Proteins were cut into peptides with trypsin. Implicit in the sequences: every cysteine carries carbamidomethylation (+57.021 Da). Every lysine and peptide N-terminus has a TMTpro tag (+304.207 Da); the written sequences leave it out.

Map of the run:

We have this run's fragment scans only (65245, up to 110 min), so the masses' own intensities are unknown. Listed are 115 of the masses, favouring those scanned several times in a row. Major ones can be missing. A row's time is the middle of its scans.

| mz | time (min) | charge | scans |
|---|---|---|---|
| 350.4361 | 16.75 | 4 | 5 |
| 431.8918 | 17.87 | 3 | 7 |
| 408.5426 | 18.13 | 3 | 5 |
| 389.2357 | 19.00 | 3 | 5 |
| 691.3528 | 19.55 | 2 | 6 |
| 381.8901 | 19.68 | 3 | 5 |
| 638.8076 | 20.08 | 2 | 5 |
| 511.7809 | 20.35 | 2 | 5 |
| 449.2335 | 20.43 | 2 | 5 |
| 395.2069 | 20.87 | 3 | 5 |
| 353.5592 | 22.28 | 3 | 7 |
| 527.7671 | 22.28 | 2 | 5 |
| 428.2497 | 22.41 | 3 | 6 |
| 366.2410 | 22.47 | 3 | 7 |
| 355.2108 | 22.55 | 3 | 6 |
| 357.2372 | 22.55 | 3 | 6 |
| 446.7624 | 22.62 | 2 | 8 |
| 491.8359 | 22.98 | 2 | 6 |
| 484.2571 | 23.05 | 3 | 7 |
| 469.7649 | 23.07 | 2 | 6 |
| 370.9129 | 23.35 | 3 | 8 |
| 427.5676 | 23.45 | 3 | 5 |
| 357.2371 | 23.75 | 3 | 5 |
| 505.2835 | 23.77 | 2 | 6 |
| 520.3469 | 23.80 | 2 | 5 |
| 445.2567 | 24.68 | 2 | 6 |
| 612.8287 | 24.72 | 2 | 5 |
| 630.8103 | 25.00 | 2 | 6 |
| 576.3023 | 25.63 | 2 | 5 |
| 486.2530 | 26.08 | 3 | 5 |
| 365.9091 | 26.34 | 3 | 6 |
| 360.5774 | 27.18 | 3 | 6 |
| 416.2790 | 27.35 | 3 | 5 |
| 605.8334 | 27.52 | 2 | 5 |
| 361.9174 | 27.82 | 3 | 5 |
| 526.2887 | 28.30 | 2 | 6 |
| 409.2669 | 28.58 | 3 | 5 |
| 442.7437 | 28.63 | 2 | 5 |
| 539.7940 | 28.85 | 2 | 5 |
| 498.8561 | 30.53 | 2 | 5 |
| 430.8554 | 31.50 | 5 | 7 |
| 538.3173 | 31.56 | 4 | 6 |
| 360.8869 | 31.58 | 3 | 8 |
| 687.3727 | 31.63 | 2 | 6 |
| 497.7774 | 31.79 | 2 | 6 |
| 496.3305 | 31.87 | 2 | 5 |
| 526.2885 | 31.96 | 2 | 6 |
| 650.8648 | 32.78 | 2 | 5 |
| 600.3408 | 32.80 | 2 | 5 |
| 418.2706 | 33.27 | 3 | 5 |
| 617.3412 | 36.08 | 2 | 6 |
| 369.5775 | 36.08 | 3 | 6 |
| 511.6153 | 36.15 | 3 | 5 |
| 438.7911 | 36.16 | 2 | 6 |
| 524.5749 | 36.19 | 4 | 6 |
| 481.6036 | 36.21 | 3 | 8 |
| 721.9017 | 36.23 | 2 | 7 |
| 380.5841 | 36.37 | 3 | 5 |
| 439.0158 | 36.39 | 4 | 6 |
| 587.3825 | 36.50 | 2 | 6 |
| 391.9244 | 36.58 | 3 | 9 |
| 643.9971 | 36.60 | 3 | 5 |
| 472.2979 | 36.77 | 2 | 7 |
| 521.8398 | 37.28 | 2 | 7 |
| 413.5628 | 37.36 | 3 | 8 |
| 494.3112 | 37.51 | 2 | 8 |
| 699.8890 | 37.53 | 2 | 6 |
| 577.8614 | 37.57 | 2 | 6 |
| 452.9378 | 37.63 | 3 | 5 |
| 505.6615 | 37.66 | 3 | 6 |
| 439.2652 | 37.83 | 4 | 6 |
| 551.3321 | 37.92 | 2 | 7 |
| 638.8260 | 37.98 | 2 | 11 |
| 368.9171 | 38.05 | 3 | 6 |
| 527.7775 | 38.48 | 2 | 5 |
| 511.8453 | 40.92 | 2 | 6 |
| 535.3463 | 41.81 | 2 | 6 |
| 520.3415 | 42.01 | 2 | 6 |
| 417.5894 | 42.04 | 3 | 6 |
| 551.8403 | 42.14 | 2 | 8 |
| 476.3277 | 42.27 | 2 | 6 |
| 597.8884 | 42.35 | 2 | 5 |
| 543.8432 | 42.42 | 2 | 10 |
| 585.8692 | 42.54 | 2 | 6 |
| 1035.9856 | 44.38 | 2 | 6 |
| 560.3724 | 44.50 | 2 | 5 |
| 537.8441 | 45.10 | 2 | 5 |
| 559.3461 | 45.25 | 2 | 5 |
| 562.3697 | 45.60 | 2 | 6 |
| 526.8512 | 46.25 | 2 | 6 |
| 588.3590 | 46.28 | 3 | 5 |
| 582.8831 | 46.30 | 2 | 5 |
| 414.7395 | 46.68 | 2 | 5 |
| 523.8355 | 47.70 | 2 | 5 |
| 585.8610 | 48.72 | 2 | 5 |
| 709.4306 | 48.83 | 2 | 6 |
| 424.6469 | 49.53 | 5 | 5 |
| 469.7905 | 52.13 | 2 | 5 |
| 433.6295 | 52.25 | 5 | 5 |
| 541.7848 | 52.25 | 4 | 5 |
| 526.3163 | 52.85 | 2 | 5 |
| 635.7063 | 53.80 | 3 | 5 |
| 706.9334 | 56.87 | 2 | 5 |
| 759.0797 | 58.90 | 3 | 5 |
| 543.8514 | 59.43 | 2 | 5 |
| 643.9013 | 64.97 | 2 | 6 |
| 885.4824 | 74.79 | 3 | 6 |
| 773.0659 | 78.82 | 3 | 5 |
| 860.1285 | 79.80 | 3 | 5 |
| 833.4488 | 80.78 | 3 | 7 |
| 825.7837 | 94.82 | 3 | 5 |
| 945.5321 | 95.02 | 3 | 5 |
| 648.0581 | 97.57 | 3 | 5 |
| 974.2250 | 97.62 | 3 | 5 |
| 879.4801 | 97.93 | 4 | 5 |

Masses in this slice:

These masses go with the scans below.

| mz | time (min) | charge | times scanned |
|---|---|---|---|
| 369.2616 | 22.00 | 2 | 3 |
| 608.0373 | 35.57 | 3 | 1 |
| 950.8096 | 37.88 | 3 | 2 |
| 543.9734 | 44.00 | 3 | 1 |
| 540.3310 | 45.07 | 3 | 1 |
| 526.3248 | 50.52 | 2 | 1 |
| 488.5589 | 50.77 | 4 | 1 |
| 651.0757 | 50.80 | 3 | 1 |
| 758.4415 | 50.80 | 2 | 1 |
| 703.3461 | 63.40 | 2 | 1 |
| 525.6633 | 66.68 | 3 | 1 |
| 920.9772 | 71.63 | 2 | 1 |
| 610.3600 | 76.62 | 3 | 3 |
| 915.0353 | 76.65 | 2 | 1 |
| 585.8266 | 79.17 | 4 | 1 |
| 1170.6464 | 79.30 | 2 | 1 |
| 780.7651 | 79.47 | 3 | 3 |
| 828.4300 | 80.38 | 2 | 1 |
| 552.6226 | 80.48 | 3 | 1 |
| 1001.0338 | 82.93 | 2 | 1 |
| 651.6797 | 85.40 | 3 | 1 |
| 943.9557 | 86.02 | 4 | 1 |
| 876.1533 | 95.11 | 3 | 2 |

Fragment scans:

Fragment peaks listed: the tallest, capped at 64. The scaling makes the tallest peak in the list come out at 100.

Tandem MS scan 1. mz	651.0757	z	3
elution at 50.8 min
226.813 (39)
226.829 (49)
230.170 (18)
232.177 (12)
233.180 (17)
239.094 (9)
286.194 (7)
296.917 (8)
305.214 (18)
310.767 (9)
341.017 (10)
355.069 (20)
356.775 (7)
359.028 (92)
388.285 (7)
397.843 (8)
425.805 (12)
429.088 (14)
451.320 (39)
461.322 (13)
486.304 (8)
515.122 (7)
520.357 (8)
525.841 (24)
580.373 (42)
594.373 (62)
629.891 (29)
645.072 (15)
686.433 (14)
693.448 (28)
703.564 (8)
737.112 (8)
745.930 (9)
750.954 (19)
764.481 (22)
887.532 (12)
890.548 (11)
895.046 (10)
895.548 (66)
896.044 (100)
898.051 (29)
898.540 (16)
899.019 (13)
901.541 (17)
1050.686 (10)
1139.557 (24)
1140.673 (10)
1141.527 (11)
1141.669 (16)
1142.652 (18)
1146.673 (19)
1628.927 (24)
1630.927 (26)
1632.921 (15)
Annotation: y1 +K = 451.32, y3 +LE = 693.45, y4 +A = 764.48, y5 +H = 901.54, b2++ +KL = 425.81, b3++ +A = 461.32, b4 +E = 1050.69, b4++ = 525.84, b5++ +H = 594.37, b6++ +A = 629.89, b7++ +L = 686.43, b8++ +E = 750.95, precursor-H2O+++ = 645.07, tag ion = 305.21
Peptide call: KLAEHALEK (prob. 99%)

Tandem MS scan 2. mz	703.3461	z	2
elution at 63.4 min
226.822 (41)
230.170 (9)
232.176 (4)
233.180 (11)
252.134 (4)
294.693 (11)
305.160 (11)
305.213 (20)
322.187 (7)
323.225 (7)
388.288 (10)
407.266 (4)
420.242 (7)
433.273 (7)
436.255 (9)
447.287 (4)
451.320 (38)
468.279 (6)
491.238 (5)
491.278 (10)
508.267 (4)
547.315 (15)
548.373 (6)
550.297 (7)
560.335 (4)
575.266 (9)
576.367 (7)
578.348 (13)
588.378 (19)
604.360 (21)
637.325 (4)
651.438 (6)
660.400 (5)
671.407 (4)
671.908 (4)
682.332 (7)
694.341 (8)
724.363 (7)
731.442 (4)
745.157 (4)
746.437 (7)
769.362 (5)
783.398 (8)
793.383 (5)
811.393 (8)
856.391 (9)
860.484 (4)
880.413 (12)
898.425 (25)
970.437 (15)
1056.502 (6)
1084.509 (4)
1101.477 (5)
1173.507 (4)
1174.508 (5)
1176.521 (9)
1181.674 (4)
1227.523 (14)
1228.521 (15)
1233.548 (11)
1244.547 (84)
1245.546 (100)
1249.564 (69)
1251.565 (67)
Annotation: y2 +FR = 322.19, y3 +W = 508.27, y5 +SS = 682.33, y6 +S = 769.36, y7 +S = 856.39, y8 +N = 970.44, b1 +M = 436.26, b2 +N = 550.30, b3 +S = 637.33, b4 +S = 724.36, b5 +S = 811.39, b6 +S = 898.43, b7 +W = 1084.51, y2-NH3 = 305.16, y3-NH3 = 491.24, b5-H2O = 793.38, b6-H2O = 880.41, a5 = 783.40, precursor-H2O++ = 694.34, tag ion = 305.21
Peptide call: MNSSSSWFR (prob. 99%)

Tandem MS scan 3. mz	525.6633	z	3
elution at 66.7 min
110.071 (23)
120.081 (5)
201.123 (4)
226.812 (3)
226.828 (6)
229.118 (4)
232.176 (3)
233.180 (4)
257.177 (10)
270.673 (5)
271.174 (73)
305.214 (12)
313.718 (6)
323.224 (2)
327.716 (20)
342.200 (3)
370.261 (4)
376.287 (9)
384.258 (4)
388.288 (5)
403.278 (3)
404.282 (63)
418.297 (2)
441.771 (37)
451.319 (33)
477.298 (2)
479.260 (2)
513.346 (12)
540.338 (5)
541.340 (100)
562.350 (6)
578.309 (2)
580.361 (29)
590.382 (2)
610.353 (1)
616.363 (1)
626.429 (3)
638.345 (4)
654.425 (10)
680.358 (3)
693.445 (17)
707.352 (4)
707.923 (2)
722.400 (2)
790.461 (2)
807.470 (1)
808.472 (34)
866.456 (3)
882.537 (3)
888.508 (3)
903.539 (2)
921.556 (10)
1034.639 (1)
Annotation: y1 +K = 451.32, y2 +E = 580.36, y3 +L = 693.45, y4 +N(+0.98) = 808.47, y5 +I = 921.56, y6 +I = 1034.64, b1 +V = 404.28, b2 +H = 541.34, b2++ = 271.17, b3 +I = 654.43, b3++ = 327.72, b4++ +I = 384.26, b5 +N(+0.98) = 882.54, b5++ = 441.77, y2-H2O = 562.35, y4-H2O = 790.46, y5-H2O = 903.54, a1 = 376.29, a2 = 513.35, a3 = 626.43, internal IN(+0.98)-CO = 201.12, internal IN(+0.98) = 229.12, internal IIN(+0.98) = 342.20, internal HIIN(+0.98) = 479.26, imm(H) = 110.07, tag ion = 305.21
Peptide call: VHIIN(+0.98)LEK (prob. 99%)

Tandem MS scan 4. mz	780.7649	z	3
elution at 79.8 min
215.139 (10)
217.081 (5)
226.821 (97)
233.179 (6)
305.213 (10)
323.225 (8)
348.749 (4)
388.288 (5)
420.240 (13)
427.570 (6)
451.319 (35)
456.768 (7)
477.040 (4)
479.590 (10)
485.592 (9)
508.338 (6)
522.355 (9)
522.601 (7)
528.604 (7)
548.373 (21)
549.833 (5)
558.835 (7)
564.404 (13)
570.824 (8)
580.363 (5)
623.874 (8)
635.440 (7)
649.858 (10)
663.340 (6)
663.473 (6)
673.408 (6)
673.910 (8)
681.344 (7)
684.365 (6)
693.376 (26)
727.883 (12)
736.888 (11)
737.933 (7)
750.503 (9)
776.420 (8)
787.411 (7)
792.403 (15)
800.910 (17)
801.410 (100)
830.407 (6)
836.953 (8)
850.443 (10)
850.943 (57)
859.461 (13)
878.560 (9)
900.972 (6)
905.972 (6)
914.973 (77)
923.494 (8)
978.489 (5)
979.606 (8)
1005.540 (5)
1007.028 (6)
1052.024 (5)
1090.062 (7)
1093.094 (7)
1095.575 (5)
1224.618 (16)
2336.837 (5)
Annotation: y1 +K = 451.32, y2 +L = 564.40, y3 +V = 663.47, y4 +S = 750.50, y5 +Q = 878.56, y6 +T = 979.61, y7++ +H = 558.84, b1 +D = 420.24, b3 +GW = 663.34, b4 +L = 776.42, b5 +F = 923.49, b7 +TA = 1095.58, b8 +E = 1224.62, b9++ +H = 681.34, y7-H2O++ = 549.83, b12-H2O++ = 830.41, tag ion = 305.21
Peptide call: DGWLFTAEHTQSVLK (prob. 99%)

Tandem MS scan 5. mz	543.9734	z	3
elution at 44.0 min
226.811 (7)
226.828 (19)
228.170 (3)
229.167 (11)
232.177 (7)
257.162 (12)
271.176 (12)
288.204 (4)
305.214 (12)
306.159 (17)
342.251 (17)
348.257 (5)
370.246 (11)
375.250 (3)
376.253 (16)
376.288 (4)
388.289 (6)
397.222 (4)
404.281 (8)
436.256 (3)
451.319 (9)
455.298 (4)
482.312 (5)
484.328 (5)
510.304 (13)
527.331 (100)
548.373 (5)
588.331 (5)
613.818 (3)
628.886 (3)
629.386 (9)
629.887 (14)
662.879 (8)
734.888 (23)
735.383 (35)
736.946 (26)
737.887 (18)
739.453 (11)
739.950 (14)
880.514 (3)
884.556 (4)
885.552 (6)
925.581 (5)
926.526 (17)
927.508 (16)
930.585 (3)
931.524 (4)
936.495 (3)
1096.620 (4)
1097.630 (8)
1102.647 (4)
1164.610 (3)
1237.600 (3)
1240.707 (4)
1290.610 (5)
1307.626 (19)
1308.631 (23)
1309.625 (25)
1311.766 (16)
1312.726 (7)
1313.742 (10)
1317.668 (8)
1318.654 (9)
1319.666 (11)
Annotation: no assignments
Peptide call: no confident match

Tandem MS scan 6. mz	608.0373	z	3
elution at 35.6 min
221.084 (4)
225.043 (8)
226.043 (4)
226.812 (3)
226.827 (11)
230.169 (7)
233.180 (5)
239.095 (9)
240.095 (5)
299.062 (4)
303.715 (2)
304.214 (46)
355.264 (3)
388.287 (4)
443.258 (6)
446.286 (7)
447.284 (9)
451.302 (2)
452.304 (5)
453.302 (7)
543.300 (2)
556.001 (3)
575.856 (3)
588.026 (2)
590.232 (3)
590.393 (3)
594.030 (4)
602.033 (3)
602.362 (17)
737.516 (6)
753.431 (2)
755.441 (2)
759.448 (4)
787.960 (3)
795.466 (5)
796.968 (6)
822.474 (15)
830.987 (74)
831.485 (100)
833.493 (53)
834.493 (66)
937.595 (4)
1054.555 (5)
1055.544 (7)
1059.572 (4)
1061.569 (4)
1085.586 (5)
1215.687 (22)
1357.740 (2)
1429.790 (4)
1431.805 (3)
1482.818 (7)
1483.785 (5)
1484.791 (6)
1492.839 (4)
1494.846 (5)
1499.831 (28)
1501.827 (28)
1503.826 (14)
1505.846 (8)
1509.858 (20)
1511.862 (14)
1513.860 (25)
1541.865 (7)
Annotation: y2++ +KR = 304.21, y4++ +YD = 443.26, y6 +AE = 1085.59, y6++ = 543.30, b1 +K = 737.52, b3 +AE = 937.60, b5 +YD = 1215.69, y2-NH3 = 590.39, precursor-H2O+++ = 602.03, precursor-NH3+++ = 602.36
Peptide call: KAEYDKR (prob. 75%) / something else (prob. 25%)

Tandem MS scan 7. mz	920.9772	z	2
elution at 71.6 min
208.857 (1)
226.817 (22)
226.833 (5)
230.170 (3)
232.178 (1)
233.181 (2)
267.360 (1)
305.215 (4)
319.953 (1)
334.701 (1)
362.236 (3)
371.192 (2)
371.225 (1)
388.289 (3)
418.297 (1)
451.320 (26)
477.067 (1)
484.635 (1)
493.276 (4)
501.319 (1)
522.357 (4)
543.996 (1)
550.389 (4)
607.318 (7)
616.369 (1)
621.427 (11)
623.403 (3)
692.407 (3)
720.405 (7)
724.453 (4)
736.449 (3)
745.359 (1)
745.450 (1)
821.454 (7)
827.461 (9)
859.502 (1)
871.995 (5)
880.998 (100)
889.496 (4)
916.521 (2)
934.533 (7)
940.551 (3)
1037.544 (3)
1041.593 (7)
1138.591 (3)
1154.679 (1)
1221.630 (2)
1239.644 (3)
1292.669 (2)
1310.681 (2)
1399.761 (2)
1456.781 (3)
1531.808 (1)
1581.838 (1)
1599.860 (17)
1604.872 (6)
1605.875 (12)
Annotation: no assignments
Peptide call: unknown

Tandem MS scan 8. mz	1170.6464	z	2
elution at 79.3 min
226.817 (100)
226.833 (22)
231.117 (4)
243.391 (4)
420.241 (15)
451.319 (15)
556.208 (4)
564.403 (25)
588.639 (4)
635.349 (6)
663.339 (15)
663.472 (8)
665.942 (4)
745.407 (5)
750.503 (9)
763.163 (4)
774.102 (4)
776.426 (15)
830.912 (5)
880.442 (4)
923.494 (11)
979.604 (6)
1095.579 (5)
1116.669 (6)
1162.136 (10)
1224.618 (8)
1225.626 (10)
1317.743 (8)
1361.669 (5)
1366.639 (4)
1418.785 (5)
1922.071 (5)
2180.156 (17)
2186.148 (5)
Same neutral mass as scan 4, at another charge. Shared peaks include that scan's b5, b7, b8, y1, y2, y3, y4 and y6.
Annotation: y1 +K = 451.32, y2 +L = 564.40, y3 +V = 663.47, y4 +S = 750.50, y6 +TQ = 979.60, y7 +H = 1116.67, b1 +D = 420.24, b3 +GW = 663.34, b4 +L = 776.43, b5 +F = 923.49, b7 +TA = 1095.58, b8 +E = 1224.62, b9 +H = 1361.67, a3 = 635.35, precursor-NH3++ = 1162.14, b8 iso1 = 1225.63
Peptide call: DGWLFTAEHTQSVLK (prob. 99%)

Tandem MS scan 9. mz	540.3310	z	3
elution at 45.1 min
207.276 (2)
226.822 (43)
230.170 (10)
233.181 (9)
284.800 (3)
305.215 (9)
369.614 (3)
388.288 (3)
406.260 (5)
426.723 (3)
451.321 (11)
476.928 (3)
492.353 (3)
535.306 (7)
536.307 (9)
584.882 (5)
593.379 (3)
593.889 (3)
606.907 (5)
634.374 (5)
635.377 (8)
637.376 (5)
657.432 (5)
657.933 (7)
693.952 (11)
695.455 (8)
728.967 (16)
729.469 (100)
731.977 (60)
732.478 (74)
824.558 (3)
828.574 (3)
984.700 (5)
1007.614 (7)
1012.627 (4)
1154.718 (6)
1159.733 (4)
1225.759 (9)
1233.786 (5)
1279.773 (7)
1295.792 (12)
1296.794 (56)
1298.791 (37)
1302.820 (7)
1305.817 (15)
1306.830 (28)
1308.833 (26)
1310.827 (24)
Annotation: no assignments
Peptide call: unassigned

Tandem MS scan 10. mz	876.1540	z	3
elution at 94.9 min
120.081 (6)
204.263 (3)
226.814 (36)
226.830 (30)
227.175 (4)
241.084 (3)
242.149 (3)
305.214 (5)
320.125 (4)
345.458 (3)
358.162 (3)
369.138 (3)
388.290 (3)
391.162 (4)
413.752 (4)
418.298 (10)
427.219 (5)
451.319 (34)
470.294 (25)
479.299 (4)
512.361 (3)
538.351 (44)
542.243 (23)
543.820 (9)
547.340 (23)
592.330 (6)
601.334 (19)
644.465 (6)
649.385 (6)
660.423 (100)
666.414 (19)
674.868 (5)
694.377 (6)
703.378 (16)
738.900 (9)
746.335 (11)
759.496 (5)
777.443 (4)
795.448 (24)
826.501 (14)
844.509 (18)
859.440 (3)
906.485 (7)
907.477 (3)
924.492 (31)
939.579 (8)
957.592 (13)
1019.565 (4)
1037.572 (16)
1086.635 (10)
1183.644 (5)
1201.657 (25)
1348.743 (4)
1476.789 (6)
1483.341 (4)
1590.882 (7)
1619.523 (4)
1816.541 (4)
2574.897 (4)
Annotation: y1 +K = 451.32, y2 +S = 538.35, y3 +Q = 666.41, y4 +E = 795.45, y5 +E = 924.49, y6 +L = 1037.57, b1 +L = 418.30, b2 +E = 547.34, b3 +L = 660.42, b5 +PS = 844.51, b6 +L = 957.59, b7 +Q(+0.98) = 1086.64, b8 +D = 1201.66, b11 +FGA = 1476.79, y3-NH3 = 649.39, y4-H2O = 777.44, y5-H2O = 906.49, y6-H2O = 1019.57, b5-H2O = 826.50, b6-H2O = 939.58, b8-H2O = 1183.64, internal LL = 227.18, internal GAL = 242.15, internal DFG = 320.13, internal LQ(+0.98)D = 358.16, internal DFGA = 391.16, internal ELPS = 427.22, internal PSLQ(+0.98)D = 542.24, imm(F) = 120.08, tag ion = 305.21
Peptide call: LELPSLQ(+0.98)DFGALLEEQSK (prob. 99%)

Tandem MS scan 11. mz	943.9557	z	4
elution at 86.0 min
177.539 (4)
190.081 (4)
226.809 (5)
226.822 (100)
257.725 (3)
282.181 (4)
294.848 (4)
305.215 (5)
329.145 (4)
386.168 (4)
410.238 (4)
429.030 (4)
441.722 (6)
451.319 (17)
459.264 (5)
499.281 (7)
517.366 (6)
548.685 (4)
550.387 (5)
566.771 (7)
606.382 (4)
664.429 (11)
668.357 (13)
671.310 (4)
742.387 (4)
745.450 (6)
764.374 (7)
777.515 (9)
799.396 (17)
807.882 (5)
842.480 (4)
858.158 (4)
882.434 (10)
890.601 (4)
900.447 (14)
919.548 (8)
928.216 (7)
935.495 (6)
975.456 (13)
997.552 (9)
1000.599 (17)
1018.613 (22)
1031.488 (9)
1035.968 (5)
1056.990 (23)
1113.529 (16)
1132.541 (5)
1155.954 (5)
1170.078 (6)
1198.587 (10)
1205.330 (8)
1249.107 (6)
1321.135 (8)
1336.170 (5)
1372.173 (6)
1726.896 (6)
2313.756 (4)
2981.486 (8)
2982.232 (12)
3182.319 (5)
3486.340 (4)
Annotation: y4 = 459.26, y7 +PGE = 742.39, y9 +VR = 997.55, y9++ = 499.28, y13++ = 764.37, y14++ +S = 807.88, y17++ +STF = 975.46, y18++ +Y = 1056.99, y19++ +L = 1113.53, y20++ +L = 1170.08, y21++ +G = 1198.59, y22++ +T = 1249.11, y24++ +SG = 1321.14, b3 +SEF = 668.36, b4 +M = 799.40, b5 +T = 900.45, b6 +M = 1031.49, b7 +T = 1132.54, b5-H2O = 882.43, tag ion = 305.22
Peptide call: SEFMTMTSGTGLLYSTFSHYDDVRPGEVGQR (prob. 99%)

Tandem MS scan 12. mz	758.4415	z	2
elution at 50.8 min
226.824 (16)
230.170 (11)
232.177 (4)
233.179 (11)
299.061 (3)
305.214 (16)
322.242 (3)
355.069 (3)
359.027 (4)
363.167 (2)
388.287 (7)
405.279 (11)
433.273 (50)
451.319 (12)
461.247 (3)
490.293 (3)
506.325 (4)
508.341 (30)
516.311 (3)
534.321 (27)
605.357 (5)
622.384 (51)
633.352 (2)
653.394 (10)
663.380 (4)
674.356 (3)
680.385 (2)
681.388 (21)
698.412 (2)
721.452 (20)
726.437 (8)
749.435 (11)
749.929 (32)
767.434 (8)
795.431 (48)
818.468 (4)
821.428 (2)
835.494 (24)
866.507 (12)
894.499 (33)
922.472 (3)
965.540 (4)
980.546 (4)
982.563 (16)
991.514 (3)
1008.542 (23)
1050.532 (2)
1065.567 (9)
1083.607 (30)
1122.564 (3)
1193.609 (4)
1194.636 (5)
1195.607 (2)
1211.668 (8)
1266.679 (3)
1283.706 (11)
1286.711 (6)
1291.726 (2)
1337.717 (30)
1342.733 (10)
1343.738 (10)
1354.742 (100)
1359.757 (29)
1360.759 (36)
Annotation: y1 +K = 451.32, y2 +G = 508.34, y3 +N = 622.38, y4 +V = 721.45, y5 +N = 835.49, y6 +F = 982.56, y7 +T = 1083.61, b1 +Q = 433.27, b2 +T = 534.32, b3 +F = 681.39, b4 +N = 795.43, b5 +V = 894.50, b6 +N = 1008.54, b7 +G = 1065.57, y3-NH3 = 605.36, y5-NH3 = 818.47, y6-NH3 = 965.54, b2-H2O = 516.31, b3-H2O = 663.38, b6-NH3 = 991.51, a1 = 405.28, a2 = 506.33, a3 = 653.39, a4 = 767.43, a5 = 866.51, a6 = 980.55, precursor-H2O++ = 749.44, precursor-NH3++ = 749.93, internal TFN = 363.17, tag ion = 305.21
Peptide call: QTFNVNGK (prob. 99%)

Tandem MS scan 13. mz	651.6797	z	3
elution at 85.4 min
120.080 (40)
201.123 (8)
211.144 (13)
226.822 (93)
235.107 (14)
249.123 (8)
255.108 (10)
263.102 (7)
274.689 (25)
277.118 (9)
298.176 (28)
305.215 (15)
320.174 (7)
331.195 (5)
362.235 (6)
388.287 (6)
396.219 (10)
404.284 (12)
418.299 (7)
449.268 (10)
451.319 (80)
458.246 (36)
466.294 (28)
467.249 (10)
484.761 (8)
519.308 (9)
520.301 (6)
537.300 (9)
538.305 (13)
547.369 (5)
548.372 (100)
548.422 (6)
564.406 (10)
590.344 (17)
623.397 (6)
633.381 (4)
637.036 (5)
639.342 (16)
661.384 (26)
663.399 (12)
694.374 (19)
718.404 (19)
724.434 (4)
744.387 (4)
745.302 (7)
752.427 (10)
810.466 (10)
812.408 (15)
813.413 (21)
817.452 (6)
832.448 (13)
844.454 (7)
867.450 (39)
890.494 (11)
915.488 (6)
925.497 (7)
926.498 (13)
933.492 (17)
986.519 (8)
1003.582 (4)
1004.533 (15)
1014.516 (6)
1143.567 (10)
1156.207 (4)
Annotation: y1 +K = 451.32, y2 +P = 548.37, y2++ = 274.69, y3 +D = 663.40, y4 +F = 810.47, b1 +G = 362.24, b2 +S = 449.27, b3 +W(+3.99) = 639.34, b4 +L = 752.43, b5 +D = 867.45, b6 +F = 1014.52, b7 +E = 1143.57, a4 = 724.43, a6 = 986.52, imm(F) = 120.08, tag ion = 305.22
Peptide call: GSW(+3.99)LDFEFDPK (prob. 90%)

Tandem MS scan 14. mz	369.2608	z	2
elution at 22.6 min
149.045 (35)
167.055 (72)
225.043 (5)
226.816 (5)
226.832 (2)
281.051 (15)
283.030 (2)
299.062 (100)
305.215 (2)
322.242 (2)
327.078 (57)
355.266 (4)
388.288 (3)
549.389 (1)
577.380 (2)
Annotation: no assignments
Peptide call: none found

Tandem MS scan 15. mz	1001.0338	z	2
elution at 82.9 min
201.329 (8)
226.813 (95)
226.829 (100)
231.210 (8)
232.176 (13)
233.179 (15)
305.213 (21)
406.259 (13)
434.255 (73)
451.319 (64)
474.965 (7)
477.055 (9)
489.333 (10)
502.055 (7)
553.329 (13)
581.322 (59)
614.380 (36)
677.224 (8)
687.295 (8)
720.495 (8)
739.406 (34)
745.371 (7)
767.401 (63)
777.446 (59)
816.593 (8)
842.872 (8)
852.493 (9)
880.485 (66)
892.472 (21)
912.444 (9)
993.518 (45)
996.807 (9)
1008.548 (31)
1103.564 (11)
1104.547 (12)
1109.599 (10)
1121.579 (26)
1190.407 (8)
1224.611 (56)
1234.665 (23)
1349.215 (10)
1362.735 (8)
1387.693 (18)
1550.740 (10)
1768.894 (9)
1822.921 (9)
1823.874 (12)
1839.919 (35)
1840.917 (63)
Annotation: y1 +K = 451.32, y2 +Y = 614.38, y3 +Y = 777.45, y4 +D = 892.47, y5 +T = 993.52, y6 +Q = 1121.58, y7 +L = 1234.67, b1 +E = 434.26, b2 +F = 581.32, b3 +W = 767.40, b4 +L = 880.49, b5 +Q = 1008.55, b6 +T = 1109.60, b7 +D = 1224.61, b8 +Y = 1387.69, b9 +Y = 1550.74, y6-H2O = 1103.56, y6-NH3 = 1104.55, a1 = 406.26, a2 = 553.33, a3 = 739.41, a4 = 852.49, tag ion = 305.21
Peptide call: EFWLQTDYYK (prob. 99%)

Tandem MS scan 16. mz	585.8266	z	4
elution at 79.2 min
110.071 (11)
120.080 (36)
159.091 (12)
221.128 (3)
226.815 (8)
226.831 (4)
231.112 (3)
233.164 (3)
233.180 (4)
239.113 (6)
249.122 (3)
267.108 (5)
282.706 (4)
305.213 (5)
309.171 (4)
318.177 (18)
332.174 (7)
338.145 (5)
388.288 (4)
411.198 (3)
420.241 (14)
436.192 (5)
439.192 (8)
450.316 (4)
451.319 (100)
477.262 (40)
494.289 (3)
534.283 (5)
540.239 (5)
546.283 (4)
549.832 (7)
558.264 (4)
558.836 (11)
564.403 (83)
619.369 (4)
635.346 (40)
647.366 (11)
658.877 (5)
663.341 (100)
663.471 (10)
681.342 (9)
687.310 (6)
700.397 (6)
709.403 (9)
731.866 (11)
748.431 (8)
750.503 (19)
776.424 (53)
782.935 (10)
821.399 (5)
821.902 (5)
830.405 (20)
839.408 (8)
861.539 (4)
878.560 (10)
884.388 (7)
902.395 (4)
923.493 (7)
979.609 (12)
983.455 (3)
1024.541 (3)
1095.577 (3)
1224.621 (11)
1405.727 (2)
The same neutral mass as scan 8, in a different charge state and at about the same time. Shared peaks include that scan's b5, b7, b8, y1, y2, y3, y4 and y6.
Annotation: y1 +K = 451.32, y2 +L = 564.40, y2++ = 282.71, y3 +V = 663.47, y4 +S = 750.50, y5 +Q = 878.56, y6 +T = 979.61, y7++ +H = 558.84, y9++ +AE = 658.88, y10++ +T = 709.40, y11++ +F = 782.94, b1 +D = 420.24, b2 +G = 477.26, b3 +W = 663.34, b4 +L = 776.42, b5 +F = 923.49, b6 +T = 1024.54, b7 +A = 1095.58, b8 +E = 1224.62, b9++ +H = 681.34, b10++ +T = 731.87, b12++ +QS = 839.41, y5-NH3 = 861.54, y7-H2O++ = 549.83, y10-H2O++ = 700.40, b12-H2O++ = 830.41, a3 = 635.35, a4 = 748.43, internal FT-CO = 221.13, internal FT-H2O = 231.11, internal HT = 239.11, internal FT = 249.12, internal EH = 267.11, internal AEH = 338.15, internal TAEH = 439.19, imm(H) = 110.07, imm(F) = 120.08, imm(W) = 159.09, tag ion = 305.21
Peptide call: DGWLFTAEHTQSVLK (prob. 99%)

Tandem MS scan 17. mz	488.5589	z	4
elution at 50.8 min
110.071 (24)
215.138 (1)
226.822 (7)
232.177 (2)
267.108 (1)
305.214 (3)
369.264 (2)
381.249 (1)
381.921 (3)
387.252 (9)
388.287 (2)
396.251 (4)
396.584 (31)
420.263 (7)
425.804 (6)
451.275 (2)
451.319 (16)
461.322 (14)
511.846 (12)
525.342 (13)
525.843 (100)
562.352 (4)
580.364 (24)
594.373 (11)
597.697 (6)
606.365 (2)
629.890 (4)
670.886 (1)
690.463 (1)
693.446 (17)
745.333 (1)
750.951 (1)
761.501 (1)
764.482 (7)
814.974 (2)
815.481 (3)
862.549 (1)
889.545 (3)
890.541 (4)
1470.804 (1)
The same neutral mass as scan 1, at another charge and at about the same time. The peaks in common include that scan's b3++, b4++, b5++, b6++, b8++, y1, y3 and y4.
Annotation: y1 +K = 451.32, y2 +E = 580.36, y3 +L = 693.45, y4 +A = 764.48, y5++ +H = 451.28, b1++ +K = 369.26, b2++ +L = 425.80, b3++ +A = 461.32, b4++ +E = 525.84, b5++ +H = 594.37, b5+++ = 396.58, b6++ +A = 629.89, b6+++ = 420.26, b8++ +LE = 750.95, y2-H2O = 562.35, internal EH = 267.11, imm(H) = 110.07, tag ion = 305.21
Peptide call: KLAEHALEK (prob. 99%)

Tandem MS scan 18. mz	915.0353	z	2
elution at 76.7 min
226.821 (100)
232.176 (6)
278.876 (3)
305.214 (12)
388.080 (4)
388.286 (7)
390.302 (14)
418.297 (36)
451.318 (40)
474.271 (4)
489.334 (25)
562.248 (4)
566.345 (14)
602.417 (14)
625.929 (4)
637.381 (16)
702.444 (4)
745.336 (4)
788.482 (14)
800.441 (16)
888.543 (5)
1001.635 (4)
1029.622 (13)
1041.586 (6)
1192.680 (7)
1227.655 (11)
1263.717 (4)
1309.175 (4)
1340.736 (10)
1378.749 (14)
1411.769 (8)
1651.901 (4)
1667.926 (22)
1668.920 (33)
Annotation: y1 +K = 451.32, y2 +D = 566.35, y3 +A = 637.38, y4 +Y = 800.44, y6 +QL = 1041.59, y8 +GE = 1227.66, y9 +L = 1340.74, y10 +A = 1411.77, b1 +L = 418.30, b2 +A = 489.33, b3 +L = 602.42, b5 +GE = 788.48, b7 +QL = 1029.62, b8 +Y = 1192.68, b9 +A = 1263.72, b10 +D = 1378.75, a1 = 390.30, tag ion = 305.21
Peptide call: LALGEQLYADK (prob. 99%)

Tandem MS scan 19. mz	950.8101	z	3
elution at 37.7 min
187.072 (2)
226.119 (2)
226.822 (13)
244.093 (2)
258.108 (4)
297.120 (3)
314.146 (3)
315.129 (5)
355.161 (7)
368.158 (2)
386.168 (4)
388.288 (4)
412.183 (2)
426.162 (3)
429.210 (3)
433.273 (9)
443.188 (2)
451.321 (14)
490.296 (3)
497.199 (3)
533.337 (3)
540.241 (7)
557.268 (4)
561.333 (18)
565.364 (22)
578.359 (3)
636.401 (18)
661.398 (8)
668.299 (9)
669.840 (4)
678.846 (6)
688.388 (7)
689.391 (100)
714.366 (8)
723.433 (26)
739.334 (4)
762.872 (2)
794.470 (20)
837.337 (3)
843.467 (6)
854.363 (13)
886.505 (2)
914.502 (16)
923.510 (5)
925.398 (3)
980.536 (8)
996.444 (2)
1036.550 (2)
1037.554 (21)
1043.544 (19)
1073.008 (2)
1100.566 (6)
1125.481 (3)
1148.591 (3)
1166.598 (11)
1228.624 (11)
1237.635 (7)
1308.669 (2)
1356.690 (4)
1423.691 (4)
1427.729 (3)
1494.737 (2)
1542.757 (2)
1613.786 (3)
Annotation: y1 +K = 451.32, y2 +N = 565.36, y3 +A = 636.40, y4 +S = 723.43, y5 +A = 794.47, y6 +E = 923.51, y7 +G = 980.54, y8 +G = 1037.55, y9 +E = 1166.60, y10 +A = 1237.64, y11 +A = 1308.67, y12 +D = 1423.69, y13 +A = 1494.74, b1 +Q = 433.27, b2 +G = 490.30, b3 +A = 561.33, b4 +Q = 689.39, b6 +PG = 843.47, b7 +A = 914.50, b8 +E = 1043.54, b9 +G = 1100.57, b10 +Q = 1228.62, b11 +Q = 1356.69, b12 +A = 1427.73, b13 +D = 1542.76, b14 +A = 1613.79, y9-H2O = 1148.59, y20-NH3++ = 1073.01, a3 = 533.34, a4 = 661.40, a7 = 886.51, internal EG = 187.07, internal QP = 226.12, internal EGG = 244.09, internal GAE = 258.11, internal EGQ-H2O = 297.12, internal GQQ = 314.15, internal EGQ = 315.13, internal PGAE = 355.16, internal AEGQ = 386.17, internal PGAEG = 412.18, internal EGQQ = 443.19, internal PGAEGQ = 540.24
Peptide call: QGAQPGAEGQQADAAEGGEASANK (prob. 99%)

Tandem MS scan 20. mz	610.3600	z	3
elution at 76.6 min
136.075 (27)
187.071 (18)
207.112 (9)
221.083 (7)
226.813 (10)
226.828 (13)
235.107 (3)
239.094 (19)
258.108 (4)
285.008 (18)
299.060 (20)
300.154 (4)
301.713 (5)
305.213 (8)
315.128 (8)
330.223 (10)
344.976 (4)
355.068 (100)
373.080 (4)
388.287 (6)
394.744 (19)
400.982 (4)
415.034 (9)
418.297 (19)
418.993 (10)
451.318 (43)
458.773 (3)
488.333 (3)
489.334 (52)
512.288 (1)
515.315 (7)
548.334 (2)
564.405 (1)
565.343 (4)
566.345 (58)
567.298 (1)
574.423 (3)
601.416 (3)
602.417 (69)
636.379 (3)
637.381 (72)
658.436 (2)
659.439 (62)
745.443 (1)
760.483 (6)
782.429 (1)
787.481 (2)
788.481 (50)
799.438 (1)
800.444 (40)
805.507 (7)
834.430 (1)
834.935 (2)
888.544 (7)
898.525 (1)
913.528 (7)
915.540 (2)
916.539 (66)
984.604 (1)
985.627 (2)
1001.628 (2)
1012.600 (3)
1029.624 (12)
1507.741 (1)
Same neutral mass as scan 18, in a different charge state and at about the same time. The peaks in common include that scan's b2, b3, b5, b7, y1, y2, y3 and y4.
Annotation: y1 +K = 451.32, y2 +D = 566.35, y3 +A = 637.38, y4 +Y = 800.44, y5 +L = 913.53, b1 +L = 418.30, b2 +A = 489.33, b3 +L = 602.42, b4 +G = 659.44, b5 +E = 788.48, b6 +Q = 916.54, b7 +L = 1029.62, y2-H2O = 548.33, y4-H2O = 782.43, y6-H2O++ = 512.29, b6-H2O = 898.53, b7-NH3 = 1012.60, a3 = 574.42, a5 = 760.48, a6 = 888.54, a7 = 1001.63, internal GE = 187.07, internal YA-CO = 207.11, internal YA = 235.11, internal EQ = 258.11, internal LGE = 300.15, internal GEQ = 315.13, imm(Y) = 136.08, tag ion = 305.21
Peptide call: LALGEQLYADK (prob. 99%)

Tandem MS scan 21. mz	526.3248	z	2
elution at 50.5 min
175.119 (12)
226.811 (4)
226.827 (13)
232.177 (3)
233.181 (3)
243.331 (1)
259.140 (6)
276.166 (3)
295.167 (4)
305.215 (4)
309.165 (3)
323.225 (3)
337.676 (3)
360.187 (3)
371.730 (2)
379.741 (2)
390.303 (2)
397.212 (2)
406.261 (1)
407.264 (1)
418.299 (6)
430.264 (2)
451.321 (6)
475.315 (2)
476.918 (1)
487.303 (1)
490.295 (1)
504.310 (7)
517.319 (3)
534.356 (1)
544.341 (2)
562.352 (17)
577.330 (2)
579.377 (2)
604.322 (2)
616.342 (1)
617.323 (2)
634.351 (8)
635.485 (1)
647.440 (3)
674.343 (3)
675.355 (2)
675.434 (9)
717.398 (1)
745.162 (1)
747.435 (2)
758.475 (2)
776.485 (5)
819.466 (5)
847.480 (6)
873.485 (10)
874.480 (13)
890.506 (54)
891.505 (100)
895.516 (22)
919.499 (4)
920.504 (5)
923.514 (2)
Annotation: y1 +R = 175.12, y2 +T = 276.17, y4 +IT = 490.30, y5 +S = 577.33, y6 +G = 634.35, b1 +L = 418.30, b2 +G = 475.32, b3 +S = 562.35, b4 +I = 675.43, b5 +T = 776.49, y2-NH3 = 259.14, y3-NH3 = 360.19, y6-H2O = 616.34, y6-NH3 = 617.32, y6-NH3++ = 309.17, b3-H2O = 544.34, b5-H2O = 758.48, a1 = 390.30, a3 = 534.36, a4 = 647.44, precursor-H2O++ = 517.32, tag ion = 305.22
Peptide call: LGSITTR (prob. 99%)

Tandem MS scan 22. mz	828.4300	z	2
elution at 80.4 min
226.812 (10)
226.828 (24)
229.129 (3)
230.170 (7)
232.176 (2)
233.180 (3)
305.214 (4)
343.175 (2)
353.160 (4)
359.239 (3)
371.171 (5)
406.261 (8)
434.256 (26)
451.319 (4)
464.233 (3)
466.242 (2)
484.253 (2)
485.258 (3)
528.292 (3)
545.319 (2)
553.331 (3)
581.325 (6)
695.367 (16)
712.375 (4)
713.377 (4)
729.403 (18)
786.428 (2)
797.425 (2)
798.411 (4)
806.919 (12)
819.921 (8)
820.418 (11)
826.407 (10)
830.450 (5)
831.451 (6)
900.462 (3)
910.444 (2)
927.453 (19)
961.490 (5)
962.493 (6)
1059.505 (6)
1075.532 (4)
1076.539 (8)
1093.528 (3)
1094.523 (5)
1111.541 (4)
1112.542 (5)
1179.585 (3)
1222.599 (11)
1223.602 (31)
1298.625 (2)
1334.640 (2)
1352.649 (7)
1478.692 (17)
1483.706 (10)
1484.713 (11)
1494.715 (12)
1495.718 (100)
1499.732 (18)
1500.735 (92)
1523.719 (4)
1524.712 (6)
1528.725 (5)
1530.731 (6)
Annotation: y3 +LAR = 359.24, y4 +W = 545.32, y6 +PS = 729.40, y7 +T = 830.45, y8 +M = 961.49, y9 +N = 1075.53, y10 +F = 1222.60, b1 +E = 434.26, b2 +F = 581.33, b3 +N = 695.37, b4 +M = 826.41, b5 +T = 927.45, b7 +PS = 1111.54, y2-NH3 = 229.13, y4-NH3 = 528.29, y6-NH3 = 712.38, b7-H2O = 1093.53, a1 = 406.26, a2 = 553.33, a4 = 798.41, precursor-NH3++ = 819.92, internal PSW-H2O = 353.16, internal PSW = 371.17, internal PSWL = 484.25, tag ion = 305.21, precursor-NH3++ iso1 = 820.42, b7-H2O iso1 = 1094.52, b7 iso1 = 1112.54
Peptide call: EFNMTPSWLAR (prob. 99%)

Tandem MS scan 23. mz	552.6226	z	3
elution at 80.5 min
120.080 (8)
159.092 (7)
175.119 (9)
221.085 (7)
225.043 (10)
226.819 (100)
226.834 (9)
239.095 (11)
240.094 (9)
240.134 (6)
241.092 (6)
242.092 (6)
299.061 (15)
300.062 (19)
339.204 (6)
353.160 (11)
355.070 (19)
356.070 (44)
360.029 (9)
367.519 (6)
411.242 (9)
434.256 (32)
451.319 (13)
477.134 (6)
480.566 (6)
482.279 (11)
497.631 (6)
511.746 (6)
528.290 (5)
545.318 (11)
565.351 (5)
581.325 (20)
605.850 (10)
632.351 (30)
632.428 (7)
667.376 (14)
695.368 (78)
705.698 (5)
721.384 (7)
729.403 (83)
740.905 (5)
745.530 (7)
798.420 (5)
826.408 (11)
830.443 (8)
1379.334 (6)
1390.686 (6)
The same neutral mass as scan 22, at another charge and at about the same time. Shared peaks include that scan's b1, b2, b3, b4, y4, y6 and y7.
Annotation: y1 +R = 175.12, y4 +WLA = 545.32, y5 +S = 632.35, y6 +P = 729.40, y7 +T = 830.44, b1 +E = 434.26, b2 +F = 581.33, b3 +N = 695.37, b4 +M = 826.41, y4-NH3 = 528.29, a3 = 667.38, imm(F) = 120.08, imm(W) = 159.09
Peptide call: EFNMTPSWLAR (prob. 99%)

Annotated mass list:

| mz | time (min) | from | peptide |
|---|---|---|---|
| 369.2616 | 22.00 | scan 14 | unlabelled |
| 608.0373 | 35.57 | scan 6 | KAEYDKR (uncertain) |
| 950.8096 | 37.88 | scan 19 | QGAQPGAEGQQADAAEGGEASANK |
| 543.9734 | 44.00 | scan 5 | unlabelled |
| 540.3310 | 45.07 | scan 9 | unlabelled |
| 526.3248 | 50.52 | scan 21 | LGSITTR |
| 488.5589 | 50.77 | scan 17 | KLAEHALEK |
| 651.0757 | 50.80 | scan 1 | KLAEHALEK |
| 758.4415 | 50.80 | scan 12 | QTFNVNGK |
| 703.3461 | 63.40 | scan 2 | MNSSSSWFR |
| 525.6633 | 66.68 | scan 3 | VHIIN(+0.98)LEK |
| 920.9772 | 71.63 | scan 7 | unlabelled |
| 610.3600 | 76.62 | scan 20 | LALGEQLYADK |
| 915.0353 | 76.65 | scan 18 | LALGEQLYADK |
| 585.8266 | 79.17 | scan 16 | DGWLFTAEHTQSVLK |
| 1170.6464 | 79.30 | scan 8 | DGWLFTAEHTQSVLK |
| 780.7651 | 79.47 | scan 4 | DGWLFTAEHTQSVLK |
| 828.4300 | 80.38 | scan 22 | EFNMTPSWLAR |
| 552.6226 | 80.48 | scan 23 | EFNMTPSWLAR |
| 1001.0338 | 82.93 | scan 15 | EFWLQTDYYK |
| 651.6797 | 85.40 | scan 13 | GSW(+3.99)LDFEFDPK |
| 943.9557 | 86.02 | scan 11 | SEFMTMTSGTGLLYSTFSHYDDVRPGEVGQR |
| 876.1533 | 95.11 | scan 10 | LELPSLQ(+0.98)DFGALLEEQSK |